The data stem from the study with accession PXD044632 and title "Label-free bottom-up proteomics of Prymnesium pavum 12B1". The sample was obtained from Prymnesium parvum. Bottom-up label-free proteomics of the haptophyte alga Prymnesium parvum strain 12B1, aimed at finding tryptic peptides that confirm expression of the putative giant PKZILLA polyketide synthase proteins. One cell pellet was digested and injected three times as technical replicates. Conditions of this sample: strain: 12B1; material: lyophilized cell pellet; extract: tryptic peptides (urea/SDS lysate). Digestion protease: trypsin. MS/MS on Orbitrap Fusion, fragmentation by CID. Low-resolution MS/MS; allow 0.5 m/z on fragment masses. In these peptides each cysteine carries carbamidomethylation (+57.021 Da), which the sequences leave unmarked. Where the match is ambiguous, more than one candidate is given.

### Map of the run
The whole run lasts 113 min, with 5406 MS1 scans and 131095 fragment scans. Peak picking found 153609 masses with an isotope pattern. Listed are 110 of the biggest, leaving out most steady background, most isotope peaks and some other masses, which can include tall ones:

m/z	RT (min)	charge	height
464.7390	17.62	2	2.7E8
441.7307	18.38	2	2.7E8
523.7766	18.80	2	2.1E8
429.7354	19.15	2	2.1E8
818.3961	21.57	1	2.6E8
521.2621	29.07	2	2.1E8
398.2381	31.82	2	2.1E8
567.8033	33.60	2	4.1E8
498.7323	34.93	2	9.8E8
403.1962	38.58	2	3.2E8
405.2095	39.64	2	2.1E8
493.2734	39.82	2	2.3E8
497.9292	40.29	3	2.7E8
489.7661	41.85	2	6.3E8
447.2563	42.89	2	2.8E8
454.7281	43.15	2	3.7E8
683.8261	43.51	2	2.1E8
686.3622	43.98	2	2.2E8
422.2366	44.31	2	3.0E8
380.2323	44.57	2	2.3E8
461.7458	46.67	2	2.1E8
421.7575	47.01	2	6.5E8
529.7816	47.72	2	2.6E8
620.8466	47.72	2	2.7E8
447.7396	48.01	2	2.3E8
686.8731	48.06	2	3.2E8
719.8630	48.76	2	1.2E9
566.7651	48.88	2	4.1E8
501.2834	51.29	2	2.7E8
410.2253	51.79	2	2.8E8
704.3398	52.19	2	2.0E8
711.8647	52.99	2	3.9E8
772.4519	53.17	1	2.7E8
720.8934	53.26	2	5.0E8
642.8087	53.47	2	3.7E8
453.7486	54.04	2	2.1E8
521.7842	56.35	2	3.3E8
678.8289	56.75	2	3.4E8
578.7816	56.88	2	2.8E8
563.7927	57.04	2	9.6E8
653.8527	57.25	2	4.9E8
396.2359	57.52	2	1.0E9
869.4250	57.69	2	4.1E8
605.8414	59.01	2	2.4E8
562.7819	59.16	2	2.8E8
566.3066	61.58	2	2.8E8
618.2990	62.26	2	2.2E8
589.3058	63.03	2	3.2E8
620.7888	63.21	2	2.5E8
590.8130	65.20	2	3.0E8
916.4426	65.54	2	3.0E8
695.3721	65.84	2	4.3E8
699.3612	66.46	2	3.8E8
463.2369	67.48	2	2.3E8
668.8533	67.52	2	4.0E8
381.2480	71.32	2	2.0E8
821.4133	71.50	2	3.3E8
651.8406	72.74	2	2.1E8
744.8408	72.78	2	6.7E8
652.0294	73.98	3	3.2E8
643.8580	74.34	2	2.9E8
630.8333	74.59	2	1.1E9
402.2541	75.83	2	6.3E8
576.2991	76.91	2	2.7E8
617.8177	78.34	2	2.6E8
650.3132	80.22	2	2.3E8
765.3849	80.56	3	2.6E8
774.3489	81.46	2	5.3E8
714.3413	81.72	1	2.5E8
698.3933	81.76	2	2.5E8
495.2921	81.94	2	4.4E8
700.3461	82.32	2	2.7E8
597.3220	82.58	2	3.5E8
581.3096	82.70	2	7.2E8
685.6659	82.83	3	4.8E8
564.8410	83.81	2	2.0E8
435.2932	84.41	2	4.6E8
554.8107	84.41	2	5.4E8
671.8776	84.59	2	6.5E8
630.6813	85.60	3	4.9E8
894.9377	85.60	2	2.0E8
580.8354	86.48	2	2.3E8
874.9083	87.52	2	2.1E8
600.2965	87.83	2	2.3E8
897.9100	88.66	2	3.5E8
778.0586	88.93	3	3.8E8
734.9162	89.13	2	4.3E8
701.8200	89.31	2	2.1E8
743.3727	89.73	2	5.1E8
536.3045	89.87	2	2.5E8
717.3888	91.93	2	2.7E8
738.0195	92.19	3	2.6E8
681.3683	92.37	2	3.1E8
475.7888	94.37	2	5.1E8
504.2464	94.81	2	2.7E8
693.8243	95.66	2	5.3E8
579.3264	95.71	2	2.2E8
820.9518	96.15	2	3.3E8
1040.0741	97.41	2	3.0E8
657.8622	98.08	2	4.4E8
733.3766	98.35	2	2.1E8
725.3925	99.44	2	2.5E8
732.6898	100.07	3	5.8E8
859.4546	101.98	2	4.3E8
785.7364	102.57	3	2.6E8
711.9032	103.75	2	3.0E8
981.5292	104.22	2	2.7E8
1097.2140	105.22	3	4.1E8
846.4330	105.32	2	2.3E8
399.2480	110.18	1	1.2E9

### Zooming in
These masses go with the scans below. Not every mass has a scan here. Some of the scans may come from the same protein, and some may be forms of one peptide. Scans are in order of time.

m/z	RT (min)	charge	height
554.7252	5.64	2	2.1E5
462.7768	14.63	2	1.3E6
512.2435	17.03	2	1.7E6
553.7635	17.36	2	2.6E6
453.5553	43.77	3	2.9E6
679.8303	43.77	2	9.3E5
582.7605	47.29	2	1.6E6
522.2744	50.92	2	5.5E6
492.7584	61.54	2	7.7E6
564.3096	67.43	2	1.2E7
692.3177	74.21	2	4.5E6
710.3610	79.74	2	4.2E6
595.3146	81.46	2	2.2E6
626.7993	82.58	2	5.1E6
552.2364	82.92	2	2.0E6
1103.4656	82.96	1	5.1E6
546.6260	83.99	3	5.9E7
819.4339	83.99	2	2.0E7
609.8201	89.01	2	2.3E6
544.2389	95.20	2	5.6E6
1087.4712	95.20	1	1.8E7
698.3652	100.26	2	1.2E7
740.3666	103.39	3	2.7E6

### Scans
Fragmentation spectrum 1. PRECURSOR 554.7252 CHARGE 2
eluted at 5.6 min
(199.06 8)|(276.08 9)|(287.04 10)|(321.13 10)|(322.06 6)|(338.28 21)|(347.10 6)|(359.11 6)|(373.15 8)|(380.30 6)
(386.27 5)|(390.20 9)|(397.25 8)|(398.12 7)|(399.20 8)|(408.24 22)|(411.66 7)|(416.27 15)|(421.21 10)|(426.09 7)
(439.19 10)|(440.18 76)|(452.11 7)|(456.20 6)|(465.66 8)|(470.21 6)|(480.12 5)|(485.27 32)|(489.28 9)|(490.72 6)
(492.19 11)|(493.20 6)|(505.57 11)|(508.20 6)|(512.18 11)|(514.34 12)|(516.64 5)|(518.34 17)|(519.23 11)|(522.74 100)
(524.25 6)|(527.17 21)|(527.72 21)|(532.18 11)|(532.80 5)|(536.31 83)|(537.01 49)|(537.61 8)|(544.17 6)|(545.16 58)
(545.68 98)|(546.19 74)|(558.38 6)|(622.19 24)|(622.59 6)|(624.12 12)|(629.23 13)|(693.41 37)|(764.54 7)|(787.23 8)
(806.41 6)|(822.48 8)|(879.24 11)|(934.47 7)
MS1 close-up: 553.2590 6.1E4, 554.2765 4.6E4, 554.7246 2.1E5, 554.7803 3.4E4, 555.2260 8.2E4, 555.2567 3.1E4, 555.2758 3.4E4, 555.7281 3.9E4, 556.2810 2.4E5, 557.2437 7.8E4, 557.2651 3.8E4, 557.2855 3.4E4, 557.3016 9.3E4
Candidate: NDGEAHYM(+15.99)R
Certainty: confident
Could also be: -
Fragment ions: b3 (287.04), b4-NH3 (399.20), y6(2+) (411.66), b4 (416.27), y7(2+) (440.18), b5-NH3 (470.21), y3 (485.27), parent-H2O(2+) (545.68), y4 (622.19), b6 (624.12), y5 (693.41), b7 (787.23), y6 (822.48), y7 (879.24), b8 (934.47)

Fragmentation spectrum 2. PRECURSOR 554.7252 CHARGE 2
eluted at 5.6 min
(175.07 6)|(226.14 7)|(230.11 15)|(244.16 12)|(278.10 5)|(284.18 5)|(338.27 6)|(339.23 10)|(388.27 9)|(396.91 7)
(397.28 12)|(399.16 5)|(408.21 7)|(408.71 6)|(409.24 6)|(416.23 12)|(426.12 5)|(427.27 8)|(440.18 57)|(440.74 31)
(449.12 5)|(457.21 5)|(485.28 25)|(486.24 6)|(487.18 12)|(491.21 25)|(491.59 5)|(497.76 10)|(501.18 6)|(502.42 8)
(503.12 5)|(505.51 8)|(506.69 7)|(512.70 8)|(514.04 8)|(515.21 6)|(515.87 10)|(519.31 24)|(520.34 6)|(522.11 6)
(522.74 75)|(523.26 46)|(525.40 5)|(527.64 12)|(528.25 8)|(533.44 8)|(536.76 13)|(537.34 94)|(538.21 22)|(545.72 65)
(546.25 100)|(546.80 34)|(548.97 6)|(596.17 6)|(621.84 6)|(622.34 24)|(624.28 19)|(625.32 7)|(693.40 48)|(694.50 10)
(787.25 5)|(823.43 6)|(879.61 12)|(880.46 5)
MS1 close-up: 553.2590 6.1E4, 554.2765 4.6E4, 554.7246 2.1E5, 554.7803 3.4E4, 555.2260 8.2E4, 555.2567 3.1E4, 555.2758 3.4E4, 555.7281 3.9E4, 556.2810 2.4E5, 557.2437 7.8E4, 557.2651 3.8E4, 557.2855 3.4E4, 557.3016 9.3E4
Same precursor as scan 1 and at about the same time. Shared peaks include that scan's b4, b6, b7, y3, y4, y5 and y7(2+).
Candidate: NDGEAHYM(+15.99)R
Certainty: confident
Could also be: -
Fragment ions: y1 (175.07), b2 (230.11), b4-NH3 (399.16), b4 (416.23), y7(2+) (440.18), y3 (485.28), y3 M+1 (486.24), b5 (487.18), y8(2+) (497.76), parent-H2O(2+) (545.72), y4 (622.34), b6 (624.28), b6 M+1 (625.32), y5 (693.40), y5 M+1 (694.50), b7 (787.25)

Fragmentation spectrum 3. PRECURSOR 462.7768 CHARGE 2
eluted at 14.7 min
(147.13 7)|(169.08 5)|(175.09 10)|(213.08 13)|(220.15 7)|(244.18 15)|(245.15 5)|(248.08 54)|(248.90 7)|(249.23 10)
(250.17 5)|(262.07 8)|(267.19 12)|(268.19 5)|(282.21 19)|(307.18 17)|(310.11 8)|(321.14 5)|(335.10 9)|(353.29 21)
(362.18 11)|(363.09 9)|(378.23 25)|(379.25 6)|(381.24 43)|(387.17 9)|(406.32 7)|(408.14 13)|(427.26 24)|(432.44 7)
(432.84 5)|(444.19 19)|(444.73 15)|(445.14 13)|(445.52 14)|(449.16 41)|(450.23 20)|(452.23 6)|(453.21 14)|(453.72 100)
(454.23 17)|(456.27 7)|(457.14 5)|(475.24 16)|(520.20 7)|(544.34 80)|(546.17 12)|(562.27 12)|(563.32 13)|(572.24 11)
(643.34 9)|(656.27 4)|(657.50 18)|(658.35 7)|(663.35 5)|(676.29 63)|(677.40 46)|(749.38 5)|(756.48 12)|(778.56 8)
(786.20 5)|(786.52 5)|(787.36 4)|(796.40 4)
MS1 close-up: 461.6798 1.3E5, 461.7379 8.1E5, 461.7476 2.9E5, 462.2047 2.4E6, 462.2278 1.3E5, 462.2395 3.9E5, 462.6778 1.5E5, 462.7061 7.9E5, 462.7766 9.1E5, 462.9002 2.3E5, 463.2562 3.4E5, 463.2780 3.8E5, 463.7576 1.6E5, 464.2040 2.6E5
Candidate: APLVPGKDK
Certainty: confident
Could also be: -
Fragment ions: y1 (147.13), b2 (169.08), y2-H2O (244.18), y2 (262.07), b3 (282.21), b4 (381.24), y8(2+) (427.26), parent-H2O(2+) (453.72), y5 (544.34), y6 (643.34), b7 (663.35), y7 (756.48), b8 (778.56)

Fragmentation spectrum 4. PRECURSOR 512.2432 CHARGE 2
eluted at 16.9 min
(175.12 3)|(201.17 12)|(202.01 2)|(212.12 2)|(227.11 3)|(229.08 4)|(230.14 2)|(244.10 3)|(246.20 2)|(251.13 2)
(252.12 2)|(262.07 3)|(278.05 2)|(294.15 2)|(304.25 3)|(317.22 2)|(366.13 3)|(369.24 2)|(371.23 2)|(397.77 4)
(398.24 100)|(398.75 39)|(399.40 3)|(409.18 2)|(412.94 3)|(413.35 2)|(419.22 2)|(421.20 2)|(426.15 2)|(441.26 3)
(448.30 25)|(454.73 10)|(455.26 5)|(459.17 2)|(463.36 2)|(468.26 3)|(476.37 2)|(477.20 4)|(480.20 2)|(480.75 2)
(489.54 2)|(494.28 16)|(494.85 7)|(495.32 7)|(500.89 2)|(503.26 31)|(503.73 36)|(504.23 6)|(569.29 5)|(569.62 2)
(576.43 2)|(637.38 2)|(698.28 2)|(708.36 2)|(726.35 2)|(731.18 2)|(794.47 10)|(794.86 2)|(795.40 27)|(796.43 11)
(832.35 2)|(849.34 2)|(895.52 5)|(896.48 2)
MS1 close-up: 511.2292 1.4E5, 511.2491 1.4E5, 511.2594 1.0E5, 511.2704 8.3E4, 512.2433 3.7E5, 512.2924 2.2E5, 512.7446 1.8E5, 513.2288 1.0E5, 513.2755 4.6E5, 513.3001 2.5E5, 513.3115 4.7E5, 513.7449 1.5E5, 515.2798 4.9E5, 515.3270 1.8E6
Candidate: DLPEGAHER
Certainty: confident
Could also be: -
Fragment ions: y1 (175.12), a2 (201.17), b2-NH3 (212.12), b2 (229.08), y2 (304.25), y7(2+) (398.24), y3 (441.26), y8(2+) (454.73), b4 (455.26), b5-H2O or y4-H2O (494.28), parent-H2O(2+) (503.73), y5 (569.29), y7 (795.40), y7 M+1 (796.43)

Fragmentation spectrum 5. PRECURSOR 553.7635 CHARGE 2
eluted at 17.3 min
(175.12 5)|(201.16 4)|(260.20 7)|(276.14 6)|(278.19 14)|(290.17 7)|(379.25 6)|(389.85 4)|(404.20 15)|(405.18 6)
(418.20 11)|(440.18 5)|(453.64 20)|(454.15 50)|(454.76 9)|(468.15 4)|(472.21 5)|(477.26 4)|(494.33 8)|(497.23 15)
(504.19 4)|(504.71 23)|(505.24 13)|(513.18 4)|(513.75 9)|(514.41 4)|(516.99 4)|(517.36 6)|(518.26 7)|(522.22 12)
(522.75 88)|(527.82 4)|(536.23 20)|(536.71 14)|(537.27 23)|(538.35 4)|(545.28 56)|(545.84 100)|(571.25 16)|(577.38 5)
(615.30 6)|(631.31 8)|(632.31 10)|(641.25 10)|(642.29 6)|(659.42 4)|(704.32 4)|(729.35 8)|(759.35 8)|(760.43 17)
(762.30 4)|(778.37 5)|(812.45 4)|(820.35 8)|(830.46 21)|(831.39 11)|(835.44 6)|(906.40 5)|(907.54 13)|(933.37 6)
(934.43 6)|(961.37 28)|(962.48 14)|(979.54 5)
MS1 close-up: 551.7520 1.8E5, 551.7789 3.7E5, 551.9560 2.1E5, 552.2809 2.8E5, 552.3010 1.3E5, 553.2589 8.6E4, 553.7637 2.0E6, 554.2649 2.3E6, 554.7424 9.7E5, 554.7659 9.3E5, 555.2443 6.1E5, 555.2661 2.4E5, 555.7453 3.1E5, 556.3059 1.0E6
Candidate: VTM(+15.99)QNLNDR
Certainty: fairly confident
Could also be: -
Fragment ions: y1 (175.12), b2 (201.16), y2 (290.17), y3 (404.20), y7(2+) (454.15), y8(2+) (504.19), y4 (517.36), y5 (631.31), y6 (759.35), y7 (906.40)

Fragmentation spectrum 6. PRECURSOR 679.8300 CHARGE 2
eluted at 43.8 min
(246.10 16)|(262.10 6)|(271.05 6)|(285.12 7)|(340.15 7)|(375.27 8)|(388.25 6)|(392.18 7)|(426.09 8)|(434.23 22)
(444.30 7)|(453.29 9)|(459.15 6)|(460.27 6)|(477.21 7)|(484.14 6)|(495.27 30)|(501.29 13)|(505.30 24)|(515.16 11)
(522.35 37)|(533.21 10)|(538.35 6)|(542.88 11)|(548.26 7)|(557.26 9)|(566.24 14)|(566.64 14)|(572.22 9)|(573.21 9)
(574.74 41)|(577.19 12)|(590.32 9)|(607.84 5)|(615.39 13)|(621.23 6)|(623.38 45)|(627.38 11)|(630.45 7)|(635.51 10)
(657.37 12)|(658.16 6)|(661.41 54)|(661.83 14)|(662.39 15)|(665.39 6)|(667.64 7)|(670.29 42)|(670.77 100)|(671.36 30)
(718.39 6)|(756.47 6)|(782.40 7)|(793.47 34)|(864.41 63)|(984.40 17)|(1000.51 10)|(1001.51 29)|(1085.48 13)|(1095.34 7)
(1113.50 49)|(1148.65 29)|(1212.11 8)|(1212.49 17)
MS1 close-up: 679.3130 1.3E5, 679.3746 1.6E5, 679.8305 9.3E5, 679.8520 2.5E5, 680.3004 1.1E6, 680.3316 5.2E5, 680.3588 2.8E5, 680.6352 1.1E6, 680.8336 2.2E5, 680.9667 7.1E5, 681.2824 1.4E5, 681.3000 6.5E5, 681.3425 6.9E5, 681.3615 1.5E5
Candidate: LPFHASESDEVK
Certainty: confident
Could also be: -
Fragment ions: y2 (246.10), b3-H2O (340.15), y3 (375.27), b4-H2O (477.21), b4 (495.27), y9(2+) (501.29), a5 (538.35), b5-H2O (548.26), b10(2+) (557.26), b5 (566.24), y10(2+) (574.74), y5 (577.19), y11(2+) (623.38), parent-H2O(2+) (670.77), b7 (782.40), y7 (793.47), y8 (864.41), b9 (984.40), y9 (1001.51), a10 (1085.48), b10-H2O (1095.34), b10 (1113.50), y10 (1148.65), b11 (1212.49)

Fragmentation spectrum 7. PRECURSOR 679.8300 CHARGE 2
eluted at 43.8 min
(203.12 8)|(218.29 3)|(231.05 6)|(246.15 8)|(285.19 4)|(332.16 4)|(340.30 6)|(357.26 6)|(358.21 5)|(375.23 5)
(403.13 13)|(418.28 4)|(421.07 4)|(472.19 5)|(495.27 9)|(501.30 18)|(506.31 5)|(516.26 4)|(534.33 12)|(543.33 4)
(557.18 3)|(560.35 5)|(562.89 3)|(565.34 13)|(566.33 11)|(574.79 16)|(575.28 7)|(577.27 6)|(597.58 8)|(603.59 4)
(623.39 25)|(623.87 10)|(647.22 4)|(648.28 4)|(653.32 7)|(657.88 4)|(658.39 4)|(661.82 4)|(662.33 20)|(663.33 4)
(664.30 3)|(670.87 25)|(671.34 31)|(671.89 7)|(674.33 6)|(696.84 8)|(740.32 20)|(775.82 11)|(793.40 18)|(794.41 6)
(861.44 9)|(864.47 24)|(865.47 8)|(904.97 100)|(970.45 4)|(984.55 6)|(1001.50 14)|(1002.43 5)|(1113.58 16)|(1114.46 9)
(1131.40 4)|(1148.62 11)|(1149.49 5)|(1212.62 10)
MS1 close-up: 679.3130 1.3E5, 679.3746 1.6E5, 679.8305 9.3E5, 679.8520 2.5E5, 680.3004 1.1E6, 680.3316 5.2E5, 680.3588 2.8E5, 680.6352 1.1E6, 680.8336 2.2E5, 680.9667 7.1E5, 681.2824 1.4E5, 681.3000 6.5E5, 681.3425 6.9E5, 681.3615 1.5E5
Same precursor as scan 6 and at about the same time. Shared peaks include scan 6's y5, y7, y8, y9, y9(2+), y10, y10(2+) and y11(2+).
Candidate: LPFHASESDEVK
Certainty: confident
Could also be: -
Fragment ions: y2 (246.15), b3-H2O (340.30), y3-H2O (357.26), y3 (375.23), y4-H2O (472.19), b4 (495.27), y9(2+) (501.30), y5-NH3 (560.35), b5 (566.33), y10(2+) (574.79), y5 (577.27), y11(2+) (623.39), b6 (653.32), parent-H2O(2+) (670.87), y7 (793.40), y7 M+1 (794.41), y8 (864.47), y8 M+1 (865.47), y9 (1001.50), y9 M+1 (1002.43), b10 (1113.58), b10 M+1 (1114.46), y10 (1148.62), y10 M+1 (1149.49), b11 (1212.62)

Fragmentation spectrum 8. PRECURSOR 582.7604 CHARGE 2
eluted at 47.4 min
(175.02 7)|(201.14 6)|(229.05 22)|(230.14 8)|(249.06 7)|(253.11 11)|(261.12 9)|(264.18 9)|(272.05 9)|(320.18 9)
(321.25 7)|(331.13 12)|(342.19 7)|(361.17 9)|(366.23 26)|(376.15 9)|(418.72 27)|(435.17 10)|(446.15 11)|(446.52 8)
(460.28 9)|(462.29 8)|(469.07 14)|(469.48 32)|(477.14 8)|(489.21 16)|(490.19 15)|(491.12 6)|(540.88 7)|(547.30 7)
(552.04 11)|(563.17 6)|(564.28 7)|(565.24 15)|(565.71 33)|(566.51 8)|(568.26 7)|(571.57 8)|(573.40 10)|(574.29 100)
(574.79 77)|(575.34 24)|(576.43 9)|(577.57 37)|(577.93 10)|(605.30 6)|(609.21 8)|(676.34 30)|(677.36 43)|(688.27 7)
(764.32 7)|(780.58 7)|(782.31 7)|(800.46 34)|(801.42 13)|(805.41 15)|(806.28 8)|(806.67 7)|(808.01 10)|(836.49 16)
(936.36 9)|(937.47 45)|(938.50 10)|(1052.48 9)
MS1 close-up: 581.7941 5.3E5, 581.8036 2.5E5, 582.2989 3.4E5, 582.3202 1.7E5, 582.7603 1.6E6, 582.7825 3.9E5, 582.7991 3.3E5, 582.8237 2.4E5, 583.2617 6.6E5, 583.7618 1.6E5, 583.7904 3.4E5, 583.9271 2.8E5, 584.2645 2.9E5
Candidate: LDMETEDGVR
Certainty: confident
Could also be: -
Fragment ions: y1 (175.02), a2 (201.14), b2 (229.05), y3 (331.13), b3-H2O (342.19), y4 (446.15), b4 (489.21), y6 (676.34), y7 (805.41), y8 (936.36)

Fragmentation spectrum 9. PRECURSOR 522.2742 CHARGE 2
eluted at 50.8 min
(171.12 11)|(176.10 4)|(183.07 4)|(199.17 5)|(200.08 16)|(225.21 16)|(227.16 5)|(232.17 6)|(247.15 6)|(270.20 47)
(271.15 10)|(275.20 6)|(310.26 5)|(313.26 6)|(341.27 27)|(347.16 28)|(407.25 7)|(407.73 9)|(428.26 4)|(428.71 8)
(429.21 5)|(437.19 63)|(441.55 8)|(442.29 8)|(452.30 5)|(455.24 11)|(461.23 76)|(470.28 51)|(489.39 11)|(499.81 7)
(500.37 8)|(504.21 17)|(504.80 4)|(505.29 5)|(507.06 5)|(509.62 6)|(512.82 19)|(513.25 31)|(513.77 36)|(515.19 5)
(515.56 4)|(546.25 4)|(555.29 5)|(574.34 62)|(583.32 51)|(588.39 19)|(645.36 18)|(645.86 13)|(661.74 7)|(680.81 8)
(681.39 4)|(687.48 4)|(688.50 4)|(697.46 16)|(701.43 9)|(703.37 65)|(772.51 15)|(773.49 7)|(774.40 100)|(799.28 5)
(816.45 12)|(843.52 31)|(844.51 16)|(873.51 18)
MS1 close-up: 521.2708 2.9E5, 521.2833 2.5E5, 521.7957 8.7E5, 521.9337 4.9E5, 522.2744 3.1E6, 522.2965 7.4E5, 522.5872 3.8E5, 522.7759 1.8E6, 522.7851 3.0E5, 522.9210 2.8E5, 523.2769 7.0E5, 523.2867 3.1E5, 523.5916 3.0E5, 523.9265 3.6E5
Candidate: GLVAEINN(+0.98)GR
Certainty: fairly confident
Could also be: -
Fragment ions: b2 (171.12), y2 (232.17), b3 (270.20), a4 (313.26), b4 (341.27), y3 (347.16), y8(2+) (437.19), a5 (442.29), b5-H2O (452.30), y4 (461.23), b5 (470.28), parent-H2O(2+) (513.77), y5 (574.34), b6 (583.32), b7 (697.46), y6 (703.37), y7 (774.40), y8 (873.51)

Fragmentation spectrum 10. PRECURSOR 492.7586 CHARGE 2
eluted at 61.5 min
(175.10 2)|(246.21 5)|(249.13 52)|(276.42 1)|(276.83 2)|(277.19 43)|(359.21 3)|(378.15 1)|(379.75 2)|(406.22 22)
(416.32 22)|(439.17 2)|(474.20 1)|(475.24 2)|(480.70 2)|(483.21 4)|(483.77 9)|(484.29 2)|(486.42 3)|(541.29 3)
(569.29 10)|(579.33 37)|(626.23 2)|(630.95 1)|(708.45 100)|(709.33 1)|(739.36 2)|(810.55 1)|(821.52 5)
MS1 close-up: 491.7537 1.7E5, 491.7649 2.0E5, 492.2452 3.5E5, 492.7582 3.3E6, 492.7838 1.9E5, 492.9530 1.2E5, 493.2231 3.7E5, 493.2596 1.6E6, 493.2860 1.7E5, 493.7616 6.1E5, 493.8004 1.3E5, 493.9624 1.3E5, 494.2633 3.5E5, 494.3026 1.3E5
Candidate: YLEYGLAR
Certainty: confident
Could also be: -
Fragment ions: y1 (175.10), y2 (246.21), a2 (249.13), b2 (277.19), y3 (359.21), b3 (406.22), y4 (416.32), parent-H2O(2+) (483.77), a4 (541.29), b4 (569.29), y5 (579.33), y6 (708.45), y6 M+1 (709.33), b6 (739.36), y7 (821.52)

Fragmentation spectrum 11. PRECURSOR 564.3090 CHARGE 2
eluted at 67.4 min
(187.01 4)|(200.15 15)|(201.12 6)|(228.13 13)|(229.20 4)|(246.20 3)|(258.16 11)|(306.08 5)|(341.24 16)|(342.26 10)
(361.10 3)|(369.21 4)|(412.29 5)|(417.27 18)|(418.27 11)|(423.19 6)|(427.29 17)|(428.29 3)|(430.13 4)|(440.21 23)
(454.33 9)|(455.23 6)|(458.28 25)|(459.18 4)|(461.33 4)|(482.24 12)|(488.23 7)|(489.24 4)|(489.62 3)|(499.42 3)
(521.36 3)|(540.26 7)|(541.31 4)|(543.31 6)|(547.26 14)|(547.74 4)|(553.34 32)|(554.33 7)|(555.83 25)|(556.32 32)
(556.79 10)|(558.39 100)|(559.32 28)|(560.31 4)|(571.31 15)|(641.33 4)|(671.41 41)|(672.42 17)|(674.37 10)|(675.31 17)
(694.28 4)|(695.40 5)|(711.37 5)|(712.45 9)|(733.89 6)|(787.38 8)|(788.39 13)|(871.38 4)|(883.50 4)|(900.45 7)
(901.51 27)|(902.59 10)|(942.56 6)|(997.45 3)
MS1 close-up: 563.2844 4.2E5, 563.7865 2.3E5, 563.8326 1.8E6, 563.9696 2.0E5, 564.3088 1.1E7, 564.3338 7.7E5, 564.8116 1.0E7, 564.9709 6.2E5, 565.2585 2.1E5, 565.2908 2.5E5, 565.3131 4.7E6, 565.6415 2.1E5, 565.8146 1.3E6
Candidate: NILLDAAGNAR
Certainty: confident
Could also be: -
Fragment ions: a2 (200.15), b2 (228.13), y2 (246.20), b3 (341.24), y4 (417.27), b4 (454.33), y5 (488.23), y6 (559.32), y6 M+1 (560.31), y7 (674.37), b7 (711.37), y8 (787.38), y9-NH3 (883.50), y9 (900.45)

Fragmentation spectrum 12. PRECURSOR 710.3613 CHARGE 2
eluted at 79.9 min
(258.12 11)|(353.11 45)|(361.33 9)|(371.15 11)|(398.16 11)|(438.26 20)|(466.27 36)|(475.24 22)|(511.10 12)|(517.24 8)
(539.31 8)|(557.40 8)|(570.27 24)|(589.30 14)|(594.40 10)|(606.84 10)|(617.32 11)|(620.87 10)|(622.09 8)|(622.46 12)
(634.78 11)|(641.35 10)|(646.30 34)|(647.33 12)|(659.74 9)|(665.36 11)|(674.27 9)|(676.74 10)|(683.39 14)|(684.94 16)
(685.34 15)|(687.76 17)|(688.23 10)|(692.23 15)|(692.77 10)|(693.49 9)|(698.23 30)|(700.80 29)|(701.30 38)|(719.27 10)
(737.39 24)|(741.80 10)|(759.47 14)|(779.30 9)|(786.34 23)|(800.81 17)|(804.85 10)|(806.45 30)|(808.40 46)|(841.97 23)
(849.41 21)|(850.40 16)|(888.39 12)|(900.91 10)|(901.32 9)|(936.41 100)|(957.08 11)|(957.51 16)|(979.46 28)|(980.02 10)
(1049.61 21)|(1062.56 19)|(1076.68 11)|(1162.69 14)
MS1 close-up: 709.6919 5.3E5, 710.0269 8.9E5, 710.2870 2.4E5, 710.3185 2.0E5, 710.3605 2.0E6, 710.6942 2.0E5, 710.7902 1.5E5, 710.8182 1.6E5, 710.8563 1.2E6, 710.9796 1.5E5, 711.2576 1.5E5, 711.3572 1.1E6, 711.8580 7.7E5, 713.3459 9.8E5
Candidate: EQLIQADFNVSR
Certainty: confident
Could also be: -
Fragment ions: b2 (258.12), b3-H2O (353.11), y3 (361.33), b3 (371.15), b4-H2O (466.27), y4 (475.24), b5-H2O (594.40), y5 (622.46), y11(2+) (646.30), b6-H2O (665.36), b6 (683.39), parent-H2O(2+) (701.30), y6 (737.39), y7 (808.40), y8 (936.41), y9 (1049.61), y10 (1162.69)

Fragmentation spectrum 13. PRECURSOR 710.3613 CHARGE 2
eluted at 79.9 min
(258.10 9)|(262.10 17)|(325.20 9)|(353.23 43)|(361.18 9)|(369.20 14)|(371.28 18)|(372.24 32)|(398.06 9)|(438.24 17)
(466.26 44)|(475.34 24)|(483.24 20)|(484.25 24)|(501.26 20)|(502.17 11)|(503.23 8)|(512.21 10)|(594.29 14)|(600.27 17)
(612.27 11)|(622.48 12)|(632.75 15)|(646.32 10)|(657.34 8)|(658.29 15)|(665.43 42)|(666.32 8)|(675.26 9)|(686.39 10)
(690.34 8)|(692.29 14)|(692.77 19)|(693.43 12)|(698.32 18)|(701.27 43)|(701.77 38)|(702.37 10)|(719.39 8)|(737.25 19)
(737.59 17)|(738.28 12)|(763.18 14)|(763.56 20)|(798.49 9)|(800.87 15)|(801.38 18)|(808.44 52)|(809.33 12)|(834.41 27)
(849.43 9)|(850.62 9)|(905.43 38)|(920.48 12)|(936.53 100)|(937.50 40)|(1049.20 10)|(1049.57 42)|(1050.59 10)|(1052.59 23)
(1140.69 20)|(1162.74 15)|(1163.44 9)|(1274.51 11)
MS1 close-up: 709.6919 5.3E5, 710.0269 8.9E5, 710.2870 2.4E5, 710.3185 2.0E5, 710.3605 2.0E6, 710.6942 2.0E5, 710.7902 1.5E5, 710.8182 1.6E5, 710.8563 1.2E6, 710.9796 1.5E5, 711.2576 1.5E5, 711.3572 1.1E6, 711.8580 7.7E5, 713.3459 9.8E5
Same precursor as scan 12 and at about the same time. The peaks in common include scan 12's b3, y3, y4, y5, y7, y8, y9 and y10.
Candidate: EQLIQADFNVSR
Certainty: confident
Could also be: -
Fragment ions: b2 (258.10), y2 (262.10), b3-H2O (353.23), y3 (361.18), y6(2+) (369.20), b3 (371.28), b4-H2O (466.26), y4 (475.34), b4 (484.25), b5-H2O (594.29), b5 (612.27), y5 (622.48), b6-H2O (665.43), b6-H2O M+1 (666.32), parent-H2O(2+) (701.27), y6-H2O (719.39), b7 (798.49), y7 (808.44), y7 M+1 (809.33), y8 (936.53), y8 M+1 (937.50), y9 (1049.57), y9 M+1 (1050.59), b10-H2O (1140.69), y10 (1162.74)

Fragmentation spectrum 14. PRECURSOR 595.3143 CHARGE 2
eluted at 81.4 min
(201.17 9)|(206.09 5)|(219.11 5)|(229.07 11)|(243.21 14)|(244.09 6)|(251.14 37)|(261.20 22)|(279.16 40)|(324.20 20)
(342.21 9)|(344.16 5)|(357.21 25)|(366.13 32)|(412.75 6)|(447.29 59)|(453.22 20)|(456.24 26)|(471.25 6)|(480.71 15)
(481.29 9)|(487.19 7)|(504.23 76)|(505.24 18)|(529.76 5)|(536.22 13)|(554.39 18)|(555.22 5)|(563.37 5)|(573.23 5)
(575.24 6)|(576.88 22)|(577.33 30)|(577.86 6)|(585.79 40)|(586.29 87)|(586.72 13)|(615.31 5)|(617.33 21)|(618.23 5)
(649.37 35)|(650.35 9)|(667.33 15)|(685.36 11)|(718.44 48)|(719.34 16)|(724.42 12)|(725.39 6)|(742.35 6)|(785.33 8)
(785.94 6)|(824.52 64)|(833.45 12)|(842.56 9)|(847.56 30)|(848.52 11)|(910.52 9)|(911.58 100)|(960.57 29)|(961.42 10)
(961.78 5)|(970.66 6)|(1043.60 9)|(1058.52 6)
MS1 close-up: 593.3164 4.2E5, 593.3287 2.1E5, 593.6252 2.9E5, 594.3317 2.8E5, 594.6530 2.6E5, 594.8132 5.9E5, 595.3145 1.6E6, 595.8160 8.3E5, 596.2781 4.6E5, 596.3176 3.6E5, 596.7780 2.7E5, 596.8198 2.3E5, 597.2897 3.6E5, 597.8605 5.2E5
Candidate: EVLETLGWNK isolated at M+1
Certainty: fairly confident
Could also be: MFSPEQIPIK (doubtful)
Fragment ions under the best match: a2 (201.17), b2 (229.07), y2-H2O (243.21), y2 (261.20), b3-H2O (324.20), b3 (342.21), y3 (447.29), b4-H2O (453.22), b4 (471.25), y8(2+) (480.71), y4-NH3 (487.19), y4 (504.23), y4 M+1 (505.24), b5-H2O (554.39), b5-H2O M+1 (555.22), parent-H2O(2+) (586.29), y5 (617.33), y5 M+1 (618.23), b6-H2O (667.33), b6 (685.36), y6 (718.44), y6 M+1 (719.34), b7-H2O (724.42), b7-H2O M+1 (725.39), b7 (742.35), y7 (847.56), y7 M+1 (848.52), b8-H2O (910.52), y8 (960.57), y8 M+1 (961.42)

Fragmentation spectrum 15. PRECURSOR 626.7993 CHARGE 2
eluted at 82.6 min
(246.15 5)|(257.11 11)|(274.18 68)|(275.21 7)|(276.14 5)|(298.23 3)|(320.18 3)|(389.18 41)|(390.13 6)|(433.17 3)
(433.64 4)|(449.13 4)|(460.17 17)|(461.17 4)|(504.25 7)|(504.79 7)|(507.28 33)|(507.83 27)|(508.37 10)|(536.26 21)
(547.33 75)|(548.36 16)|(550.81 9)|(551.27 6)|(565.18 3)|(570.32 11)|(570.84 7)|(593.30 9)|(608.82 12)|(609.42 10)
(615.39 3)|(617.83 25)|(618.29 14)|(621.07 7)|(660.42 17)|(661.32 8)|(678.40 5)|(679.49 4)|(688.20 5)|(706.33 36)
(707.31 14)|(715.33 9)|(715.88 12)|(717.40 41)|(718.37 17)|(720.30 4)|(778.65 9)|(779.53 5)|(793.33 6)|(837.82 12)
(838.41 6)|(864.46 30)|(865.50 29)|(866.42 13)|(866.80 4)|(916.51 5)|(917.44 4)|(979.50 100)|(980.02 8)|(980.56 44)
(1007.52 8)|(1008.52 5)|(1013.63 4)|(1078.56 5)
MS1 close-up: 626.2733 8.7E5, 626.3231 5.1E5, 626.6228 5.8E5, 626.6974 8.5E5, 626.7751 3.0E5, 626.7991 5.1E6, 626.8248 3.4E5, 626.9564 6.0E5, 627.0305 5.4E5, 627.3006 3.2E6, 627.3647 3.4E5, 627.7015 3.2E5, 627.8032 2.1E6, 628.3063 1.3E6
Candidate: LCDFGLSADVR
Certainty: confident
Could also be: -
Fragment ions: a2 (246.15), y2-NH3 or b2-NH3 (257.11), y2 or b2 (274.18), b3 or y3 (389.18), y4 (460.17), y4 M+1 (461.17), b4 (536.26), y5 (547.33), y5 M+1 (548.36), y10(2+) (570.32), b5 (593.30), parent-H2O(2+) (617.83), y6 (660.42), y6 M+1 (661.32), a6 (678.40), b6 (706.33), b6 M+1 (707.31), y7 (717.40), y7 M+1 (718.37), b7 (793.33), y8 (864.46), y9 (979.50), b10 (1078.56)

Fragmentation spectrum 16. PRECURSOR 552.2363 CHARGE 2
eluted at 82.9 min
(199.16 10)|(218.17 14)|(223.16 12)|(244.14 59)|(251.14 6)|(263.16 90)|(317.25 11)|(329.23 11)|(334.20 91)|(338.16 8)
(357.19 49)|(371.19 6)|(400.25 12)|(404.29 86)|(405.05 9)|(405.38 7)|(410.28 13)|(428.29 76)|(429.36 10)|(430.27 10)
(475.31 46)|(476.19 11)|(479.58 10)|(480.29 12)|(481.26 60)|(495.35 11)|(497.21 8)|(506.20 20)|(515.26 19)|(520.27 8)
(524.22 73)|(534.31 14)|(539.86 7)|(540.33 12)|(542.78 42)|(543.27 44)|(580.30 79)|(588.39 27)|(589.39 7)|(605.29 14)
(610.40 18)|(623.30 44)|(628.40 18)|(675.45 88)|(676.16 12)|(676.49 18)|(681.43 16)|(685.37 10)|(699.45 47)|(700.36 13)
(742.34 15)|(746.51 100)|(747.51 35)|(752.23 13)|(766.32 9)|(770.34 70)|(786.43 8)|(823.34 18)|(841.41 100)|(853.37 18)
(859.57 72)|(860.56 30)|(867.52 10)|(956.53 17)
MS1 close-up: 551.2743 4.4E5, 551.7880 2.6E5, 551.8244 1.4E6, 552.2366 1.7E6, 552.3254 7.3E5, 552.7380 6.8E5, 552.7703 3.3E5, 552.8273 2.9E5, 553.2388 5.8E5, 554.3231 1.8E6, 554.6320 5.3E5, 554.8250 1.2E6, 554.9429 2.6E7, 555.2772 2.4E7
Candidate: SYSGEVM(+15.99)APF
Certainty: confident
Could also be: -
Fragment ions: a2 (223.16), b2 (251.14), y2 (263.16), y3 (334.20), b3 (338.16), y4 (481.26), b5-H2O (506.20), b5 (524.22), parent-H2O(2+) (543.27), y5 (580.30), b6-H2O (605.29), b6 (623.30), a7 (742.34), b7-H2O (752.23), y7 (766.32), b7 (770.34), b8-H2O (823.34), b8 (841.41), y8 (853.37)

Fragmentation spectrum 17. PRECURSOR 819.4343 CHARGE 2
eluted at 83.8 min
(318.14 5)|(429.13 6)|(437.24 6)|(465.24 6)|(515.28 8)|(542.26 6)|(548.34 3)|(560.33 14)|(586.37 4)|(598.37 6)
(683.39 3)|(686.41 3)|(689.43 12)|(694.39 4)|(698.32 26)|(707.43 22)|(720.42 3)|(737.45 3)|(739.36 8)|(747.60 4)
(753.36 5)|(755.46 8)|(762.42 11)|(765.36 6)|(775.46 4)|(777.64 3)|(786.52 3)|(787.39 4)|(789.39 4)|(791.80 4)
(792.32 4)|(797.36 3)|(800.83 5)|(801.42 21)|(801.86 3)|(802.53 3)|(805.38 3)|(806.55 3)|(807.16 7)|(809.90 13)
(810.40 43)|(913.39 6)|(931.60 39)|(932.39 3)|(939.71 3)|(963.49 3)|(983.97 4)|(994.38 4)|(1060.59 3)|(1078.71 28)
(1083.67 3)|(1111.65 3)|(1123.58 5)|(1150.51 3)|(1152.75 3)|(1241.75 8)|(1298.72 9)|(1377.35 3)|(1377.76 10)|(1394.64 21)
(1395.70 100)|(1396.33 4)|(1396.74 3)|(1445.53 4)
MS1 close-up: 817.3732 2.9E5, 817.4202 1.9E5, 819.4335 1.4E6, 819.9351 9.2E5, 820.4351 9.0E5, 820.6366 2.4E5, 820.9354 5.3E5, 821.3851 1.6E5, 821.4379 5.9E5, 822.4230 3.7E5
Candidate: GGKPGYFPTFALGTPK
Certainty: confident
Could also be: -
Fragment ions: y5 (515.28), b6-H2O (542.26), b6 (560.33), y6 (586.37), b7-H2O (689.43), y13(2+) or b14(2+) (698.32), b7 (707.43), y14(2+) (762.42), b8-H2O (786.52), b8-NH3 (787.39), parent-H2O(2+) (810.40), y9 (931.60), y10-H2O (1060.59), y10 (1078.71), b11 (1123.58), y11 (1241.75), y12 (1298.72), b14-NH3 or y13-H2O (1377.76), b14 (1394.64), y13 (1395.70)

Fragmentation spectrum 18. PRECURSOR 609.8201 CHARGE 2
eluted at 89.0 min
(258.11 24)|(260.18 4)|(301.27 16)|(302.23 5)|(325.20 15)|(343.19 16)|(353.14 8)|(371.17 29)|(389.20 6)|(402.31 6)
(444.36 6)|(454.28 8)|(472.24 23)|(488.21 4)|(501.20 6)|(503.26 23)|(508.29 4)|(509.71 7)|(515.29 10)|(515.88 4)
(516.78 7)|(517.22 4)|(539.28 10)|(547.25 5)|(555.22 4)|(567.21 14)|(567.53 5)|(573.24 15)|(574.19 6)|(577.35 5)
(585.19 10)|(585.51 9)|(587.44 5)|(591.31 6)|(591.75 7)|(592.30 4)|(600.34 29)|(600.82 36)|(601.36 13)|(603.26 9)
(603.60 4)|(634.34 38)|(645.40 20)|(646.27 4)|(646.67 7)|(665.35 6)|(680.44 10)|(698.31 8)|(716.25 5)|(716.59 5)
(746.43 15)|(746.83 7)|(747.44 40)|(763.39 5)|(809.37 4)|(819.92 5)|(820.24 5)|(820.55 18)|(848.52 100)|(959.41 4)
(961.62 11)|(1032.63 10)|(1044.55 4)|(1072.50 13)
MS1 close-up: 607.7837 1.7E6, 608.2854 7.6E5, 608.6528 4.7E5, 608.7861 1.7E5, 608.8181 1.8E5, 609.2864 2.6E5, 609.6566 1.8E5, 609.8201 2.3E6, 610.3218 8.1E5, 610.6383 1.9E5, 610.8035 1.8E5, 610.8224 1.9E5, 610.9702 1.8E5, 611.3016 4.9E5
Candidate: ADAITIMNEIK
Certainty: confident
Could also be: -
Fragment ions: b3 (258.11), y2 (260.18), a4 (343.19), b4-H2O (353.14), b4 (371.17), y3 (389.20), b5-H2O (454.28), b5 (472.24), y4 (503.26), y9(2+) (516.78), b6 (585.19), parent-H2O(2+) (600.82), y5 (634.34), b7-H2O (698.31), b7 (716.25), y6 (747.44), y7 (848.52), b9 (959.41), y8 (961.62), y9 (1032.63), a10 (1044.55), b10 (1072.50)

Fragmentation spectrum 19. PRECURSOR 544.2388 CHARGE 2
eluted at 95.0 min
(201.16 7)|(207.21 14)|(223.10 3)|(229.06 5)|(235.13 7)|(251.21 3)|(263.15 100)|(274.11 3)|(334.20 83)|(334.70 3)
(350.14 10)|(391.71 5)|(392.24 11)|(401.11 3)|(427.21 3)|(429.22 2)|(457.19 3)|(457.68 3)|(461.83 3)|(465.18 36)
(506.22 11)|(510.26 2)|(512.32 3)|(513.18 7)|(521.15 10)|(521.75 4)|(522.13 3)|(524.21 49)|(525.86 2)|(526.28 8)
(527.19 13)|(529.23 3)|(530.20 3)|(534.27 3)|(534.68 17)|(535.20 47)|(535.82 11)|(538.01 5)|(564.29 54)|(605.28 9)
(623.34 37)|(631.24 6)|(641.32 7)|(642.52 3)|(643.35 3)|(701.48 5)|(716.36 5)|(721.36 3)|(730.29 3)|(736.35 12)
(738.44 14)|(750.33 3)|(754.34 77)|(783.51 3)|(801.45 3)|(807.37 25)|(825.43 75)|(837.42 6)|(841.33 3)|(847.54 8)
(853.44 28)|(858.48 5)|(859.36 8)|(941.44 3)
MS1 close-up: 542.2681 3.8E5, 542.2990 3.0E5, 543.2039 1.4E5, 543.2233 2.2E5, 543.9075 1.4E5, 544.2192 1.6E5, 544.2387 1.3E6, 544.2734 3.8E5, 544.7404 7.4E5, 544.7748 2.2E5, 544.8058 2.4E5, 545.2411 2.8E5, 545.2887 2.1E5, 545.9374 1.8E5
Relative to scan 16, this peptide measures about 16.00 Da lighter. The peaks in common include scan 16's b2, b5, b6, y2 and y3. Moved by the same mass: scan 16's b7 to 754.34, b8 to 825.43, y4 to 465.18, y5 to 564.29, y7 to 750.33.
Candidate: SYSGEVMAPF
Certainty: confident
Could also be: -
Fragment ions: a2 (223.10), b2 (251.21), y2 (263.15), y3 (334.20), y4 (465.18), b5-H2O (506.22), b5 (524.21), parent-H2O(2+) (535.20), y5 (564.29), b6-H2O (605.28), b6 (623.34), b7-H2O (736.35), y7 (750.33), b7 (754.34), b8-H2O (807.37), b8 (825.43), y8 (837.42)

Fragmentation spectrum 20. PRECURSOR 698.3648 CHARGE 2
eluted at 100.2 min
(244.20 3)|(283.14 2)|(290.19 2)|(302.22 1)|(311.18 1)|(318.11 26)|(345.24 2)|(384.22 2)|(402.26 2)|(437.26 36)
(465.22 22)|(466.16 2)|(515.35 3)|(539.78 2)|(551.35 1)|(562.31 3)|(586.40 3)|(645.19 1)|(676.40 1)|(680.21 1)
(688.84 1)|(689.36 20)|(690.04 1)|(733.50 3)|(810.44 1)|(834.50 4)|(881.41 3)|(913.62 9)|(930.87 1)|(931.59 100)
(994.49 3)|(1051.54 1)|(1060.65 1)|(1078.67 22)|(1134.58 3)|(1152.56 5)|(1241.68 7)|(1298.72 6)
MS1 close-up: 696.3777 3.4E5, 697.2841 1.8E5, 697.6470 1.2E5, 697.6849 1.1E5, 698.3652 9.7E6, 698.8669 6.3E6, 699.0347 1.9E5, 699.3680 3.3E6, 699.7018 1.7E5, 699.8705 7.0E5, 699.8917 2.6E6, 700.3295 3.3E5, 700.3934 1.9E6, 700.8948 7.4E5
Compared with scan 17, this peptide measures about 242.14 Da lighter. Shared peaks include scan 17's y5, y6, y9, y10, y11 and y12. Shifted by that mass: scan 17's b6 to 318.11 (b3 here), b7 to 465.22 (b4 here), b11 to 881.41 (b8 here), b14 to 1152.56 (b11 here).
Candidate: PGYFPTFALGTPK
Certainty: confident
Could also be: -
Fragment ions: y2 (244.20), a3 (290.19), b3 (318.11), y3 (345.24), y4-H2O (384.22), y4 (402.26), a4 (437.26), b4 (465.22), b4 M+1 (466.16), y5 (515.35), b5 (562.31), y6 (586.40), parent-H2O(2+) (689.36), y7 (733.50), b7 (810.44), y8 (834.50), b8 (881.41), y9-H2O (913.62), y9 (931.59), b9 (994.49), b10 (1051.54), y10-H2O (1060.65), y10 (1078.67), b11-H2O (1134.58), b11 (1152.56), y11 (1241.68), y12 (1298.72)

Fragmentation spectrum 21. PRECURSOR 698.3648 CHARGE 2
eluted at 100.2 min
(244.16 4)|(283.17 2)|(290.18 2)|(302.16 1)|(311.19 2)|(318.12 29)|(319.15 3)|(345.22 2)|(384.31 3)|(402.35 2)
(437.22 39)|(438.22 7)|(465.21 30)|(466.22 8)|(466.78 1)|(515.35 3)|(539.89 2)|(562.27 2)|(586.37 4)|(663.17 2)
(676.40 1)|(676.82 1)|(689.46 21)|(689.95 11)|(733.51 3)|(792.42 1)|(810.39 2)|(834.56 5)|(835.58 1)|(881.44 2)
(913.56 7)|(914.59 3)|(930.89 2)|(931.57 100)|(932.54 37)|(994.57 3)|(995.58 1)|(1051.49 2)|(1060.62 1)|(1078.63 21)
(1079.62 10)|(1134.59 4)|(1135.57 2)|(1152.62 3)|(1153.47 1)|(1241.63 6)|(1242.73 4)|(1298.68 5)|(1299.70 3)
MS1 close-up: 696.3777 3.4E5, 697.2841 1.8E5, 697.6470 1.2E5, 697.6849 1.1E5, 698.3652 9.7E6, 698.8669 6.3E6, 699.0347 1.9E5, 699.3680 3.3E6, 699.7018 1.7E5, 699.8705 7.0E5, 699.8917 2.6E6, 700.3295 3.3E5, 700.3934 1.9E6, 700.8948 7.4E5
The same precursor as scan 20 and at about the same time. Shared peaks include scan 20's y5, y6, y7, y8, y9, y10, y11 and y12.
Candidate: PGYFPTFALGTPK
Certainty: confident
Could also be: -
Fragment ions: y2 (244.16), a3 (290.18), b3 (318.12), y3 (345.22), y4-H2O (384.31), a4 (437.22), b4 (465.21), y5 (515.35), b5 (562.27), y6 (586.37), parent-H2O(2+) (689.46), y7 (733.51), b7-H2O (792.42), b7 (810.39), y8 (834.56), y8 M+1 (835.58), b8 (881.44), y9-H2O (913.56), y9 (931.57), y9 M+1 (932.54), b9 (994.57), b9 M+1 (995.58), y10-H2O (1060.62), y10 (1078.63), y10 M+1 (1079.62), b11-H2O (1134.59), b11-H2O M+1 (1135.57), b11 (1152.62), b11 M+1 (1153.47), y11 (1241.63), y11 M+1 (1242.73), y12 (1298.68), y12 M+1 (1299.70)

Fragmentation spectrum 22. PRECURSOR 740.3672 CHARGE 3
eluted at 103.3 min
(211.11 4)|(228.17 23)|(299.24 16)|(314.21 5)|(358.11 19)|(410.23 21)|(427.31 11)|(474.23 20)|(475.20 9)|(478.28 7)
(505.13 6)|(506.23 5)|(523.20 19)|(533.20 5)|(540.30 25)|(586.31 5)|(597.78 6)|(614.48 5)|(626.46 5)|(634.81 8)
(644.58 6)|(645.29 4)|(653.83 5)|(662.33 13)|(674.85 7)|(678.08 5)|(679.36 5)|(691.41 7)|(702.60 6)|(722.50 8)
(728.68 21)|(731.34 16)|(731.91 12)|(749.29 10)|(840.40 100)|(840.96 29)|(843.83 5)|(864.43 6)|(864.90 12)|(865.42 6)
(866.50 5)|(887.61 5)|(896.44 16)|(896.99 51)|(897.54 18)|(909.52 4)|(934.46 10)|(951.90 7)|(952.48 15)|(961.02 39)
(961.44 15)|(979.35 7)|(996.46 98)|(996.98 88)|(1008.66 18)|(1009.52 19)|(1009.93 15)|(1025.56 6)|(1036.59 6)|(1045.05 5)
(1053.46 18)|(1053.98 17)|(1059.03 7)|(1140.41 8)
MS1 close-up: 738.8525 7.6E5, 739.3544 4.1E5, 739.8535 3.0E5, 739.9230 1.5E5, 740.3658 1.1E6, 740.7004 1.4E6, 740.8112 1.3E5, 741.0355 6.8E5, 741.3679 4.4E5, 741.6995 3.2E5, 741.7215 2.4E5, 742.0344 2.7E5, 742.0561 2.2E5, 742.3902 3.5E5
Candidate: INAQLPNSLKDEFSEWAEK
Certainty: confident
Could also be: -
Fragment ions: b2-NH3 (211.11), b2 (228.17), b3 (299.24), b4-NH3 (410.23), b4 (427.31), y4 (533.20), b5 or b10(2+) (540.30), b11(2+) (597.78), y10(2+) (634.81), y5-NH3 (645.29), y5 (662.33), y11(2+) (691.41), y6-H2O (731.34), y6 (749.29), y14(2+) (840.40), y7 (896.44), y15(2+) (896.99), y16(2+) (961.02), y17(2+) (996.46), y8 (1025.56), y18(2+) (1053.46), y9 (1140.41)

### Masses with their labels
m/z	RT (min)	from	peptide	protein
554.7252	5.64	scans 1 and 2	NDGEAHYM(+15.99)R	Uncharacterized protein (A0AB34JC28)
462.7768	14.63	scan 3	APLVPGKDK	Protein kinase domain-containing protein (A0AB34JY93)
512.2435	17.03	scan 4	DLPEGAHER	Protein kinase domain-containing protein (A0AB34JY93)
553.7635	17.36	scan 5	VTM(+15.99)QNLNDR	KRT10 of Homo sapiens (or a close relative), a contaminant
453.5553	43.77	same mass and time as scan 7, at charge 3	LPFHASESDEVK	Protein kinase domain-containing protein (A0AB34JY93)
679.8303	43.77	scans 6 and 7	LPFHASESDEVK	Protein kinase domain-containing protein (A0AB34JY93)
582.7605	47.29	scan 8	LDMETEDGVR	50S ribosomal protein L25 (A0AB34JK13)
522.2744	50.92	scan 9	GLVAEINN(+0.98)GR	Uncharacterized protein (A0AB34JC28)
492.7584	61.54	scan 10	YLEYGLAR	Protein kinase domain-containing protein (A0AB34JY93)
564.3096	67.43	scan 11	NILLDAAGNAR	Protein kinase domain-containing protein (A0AB34JY93)
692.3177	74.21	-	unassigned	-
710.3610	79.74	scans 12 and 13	EQLIQADFNVSR	Protein kinase domain-containing protein (A0AB34JY93)
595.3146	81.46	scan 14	EVLETLGWNK isolated at M+1	-
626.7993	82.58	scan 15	LCDFGLSADVR	Protein kinase domain-containing protein (A0AB34JY93)
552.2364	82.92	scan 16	SYSGEVM(+15.99)APF	Uncharacterized protein (A0AB34JC28)
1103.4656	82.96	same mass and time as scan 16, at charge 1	SYSGEVM(+15.99)APF	Uncharacterized protein (A0AB34JC28)
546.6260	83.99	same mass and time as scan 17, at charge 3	GGKPGYFPTFALGTPK	Uncharacterized protein (A0AB34JC28)
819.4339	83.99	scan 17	GGKPGYFPTFALGTPK	Uncharacterized protein (A0AB34JC28)
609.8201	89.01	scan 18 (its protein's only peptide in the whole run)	ADAITIMNEIK	Peptidyl-prolyl cis-trans isomerase (A0AB34K8P3) (rests on one peptide)
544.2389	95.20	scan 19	SYSGEVMAPF	Uncharacterized protein (A0AB34JC28)
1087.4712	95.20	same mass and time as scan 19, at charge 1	SYSGEVMAPF	Uncharacterized protein (A0AB34JC28)
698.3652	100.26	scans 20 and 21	PGYFPTFALGTPK	Uncharacterized protein (A0AB34JC28)
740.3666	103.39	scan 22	INAQLPNSLKDEFSEWAEK	Protein kinase domain-containing protein (A0AB34JY93)

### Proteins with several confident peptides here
- Scans 1, 2, 9, 16, 17, 19, 20 and 21: 5 peptides of Uncharacterized protein (AB1Y20_023070, A0AB34JC28). These scans cover residues 152-176, 211-220 and 248-257 of its 257 residues.
- Scans 3, 4, 6, 7, 10, 11, 12, 13, 15 and 22: 8 peptides of Protein kinase domain-containing protein (AB1Y20_020725, A0AB34JY93). These scans cover residues 21-28, 175-186, 331-352, 398-409 and 477-513 of its 591 residues.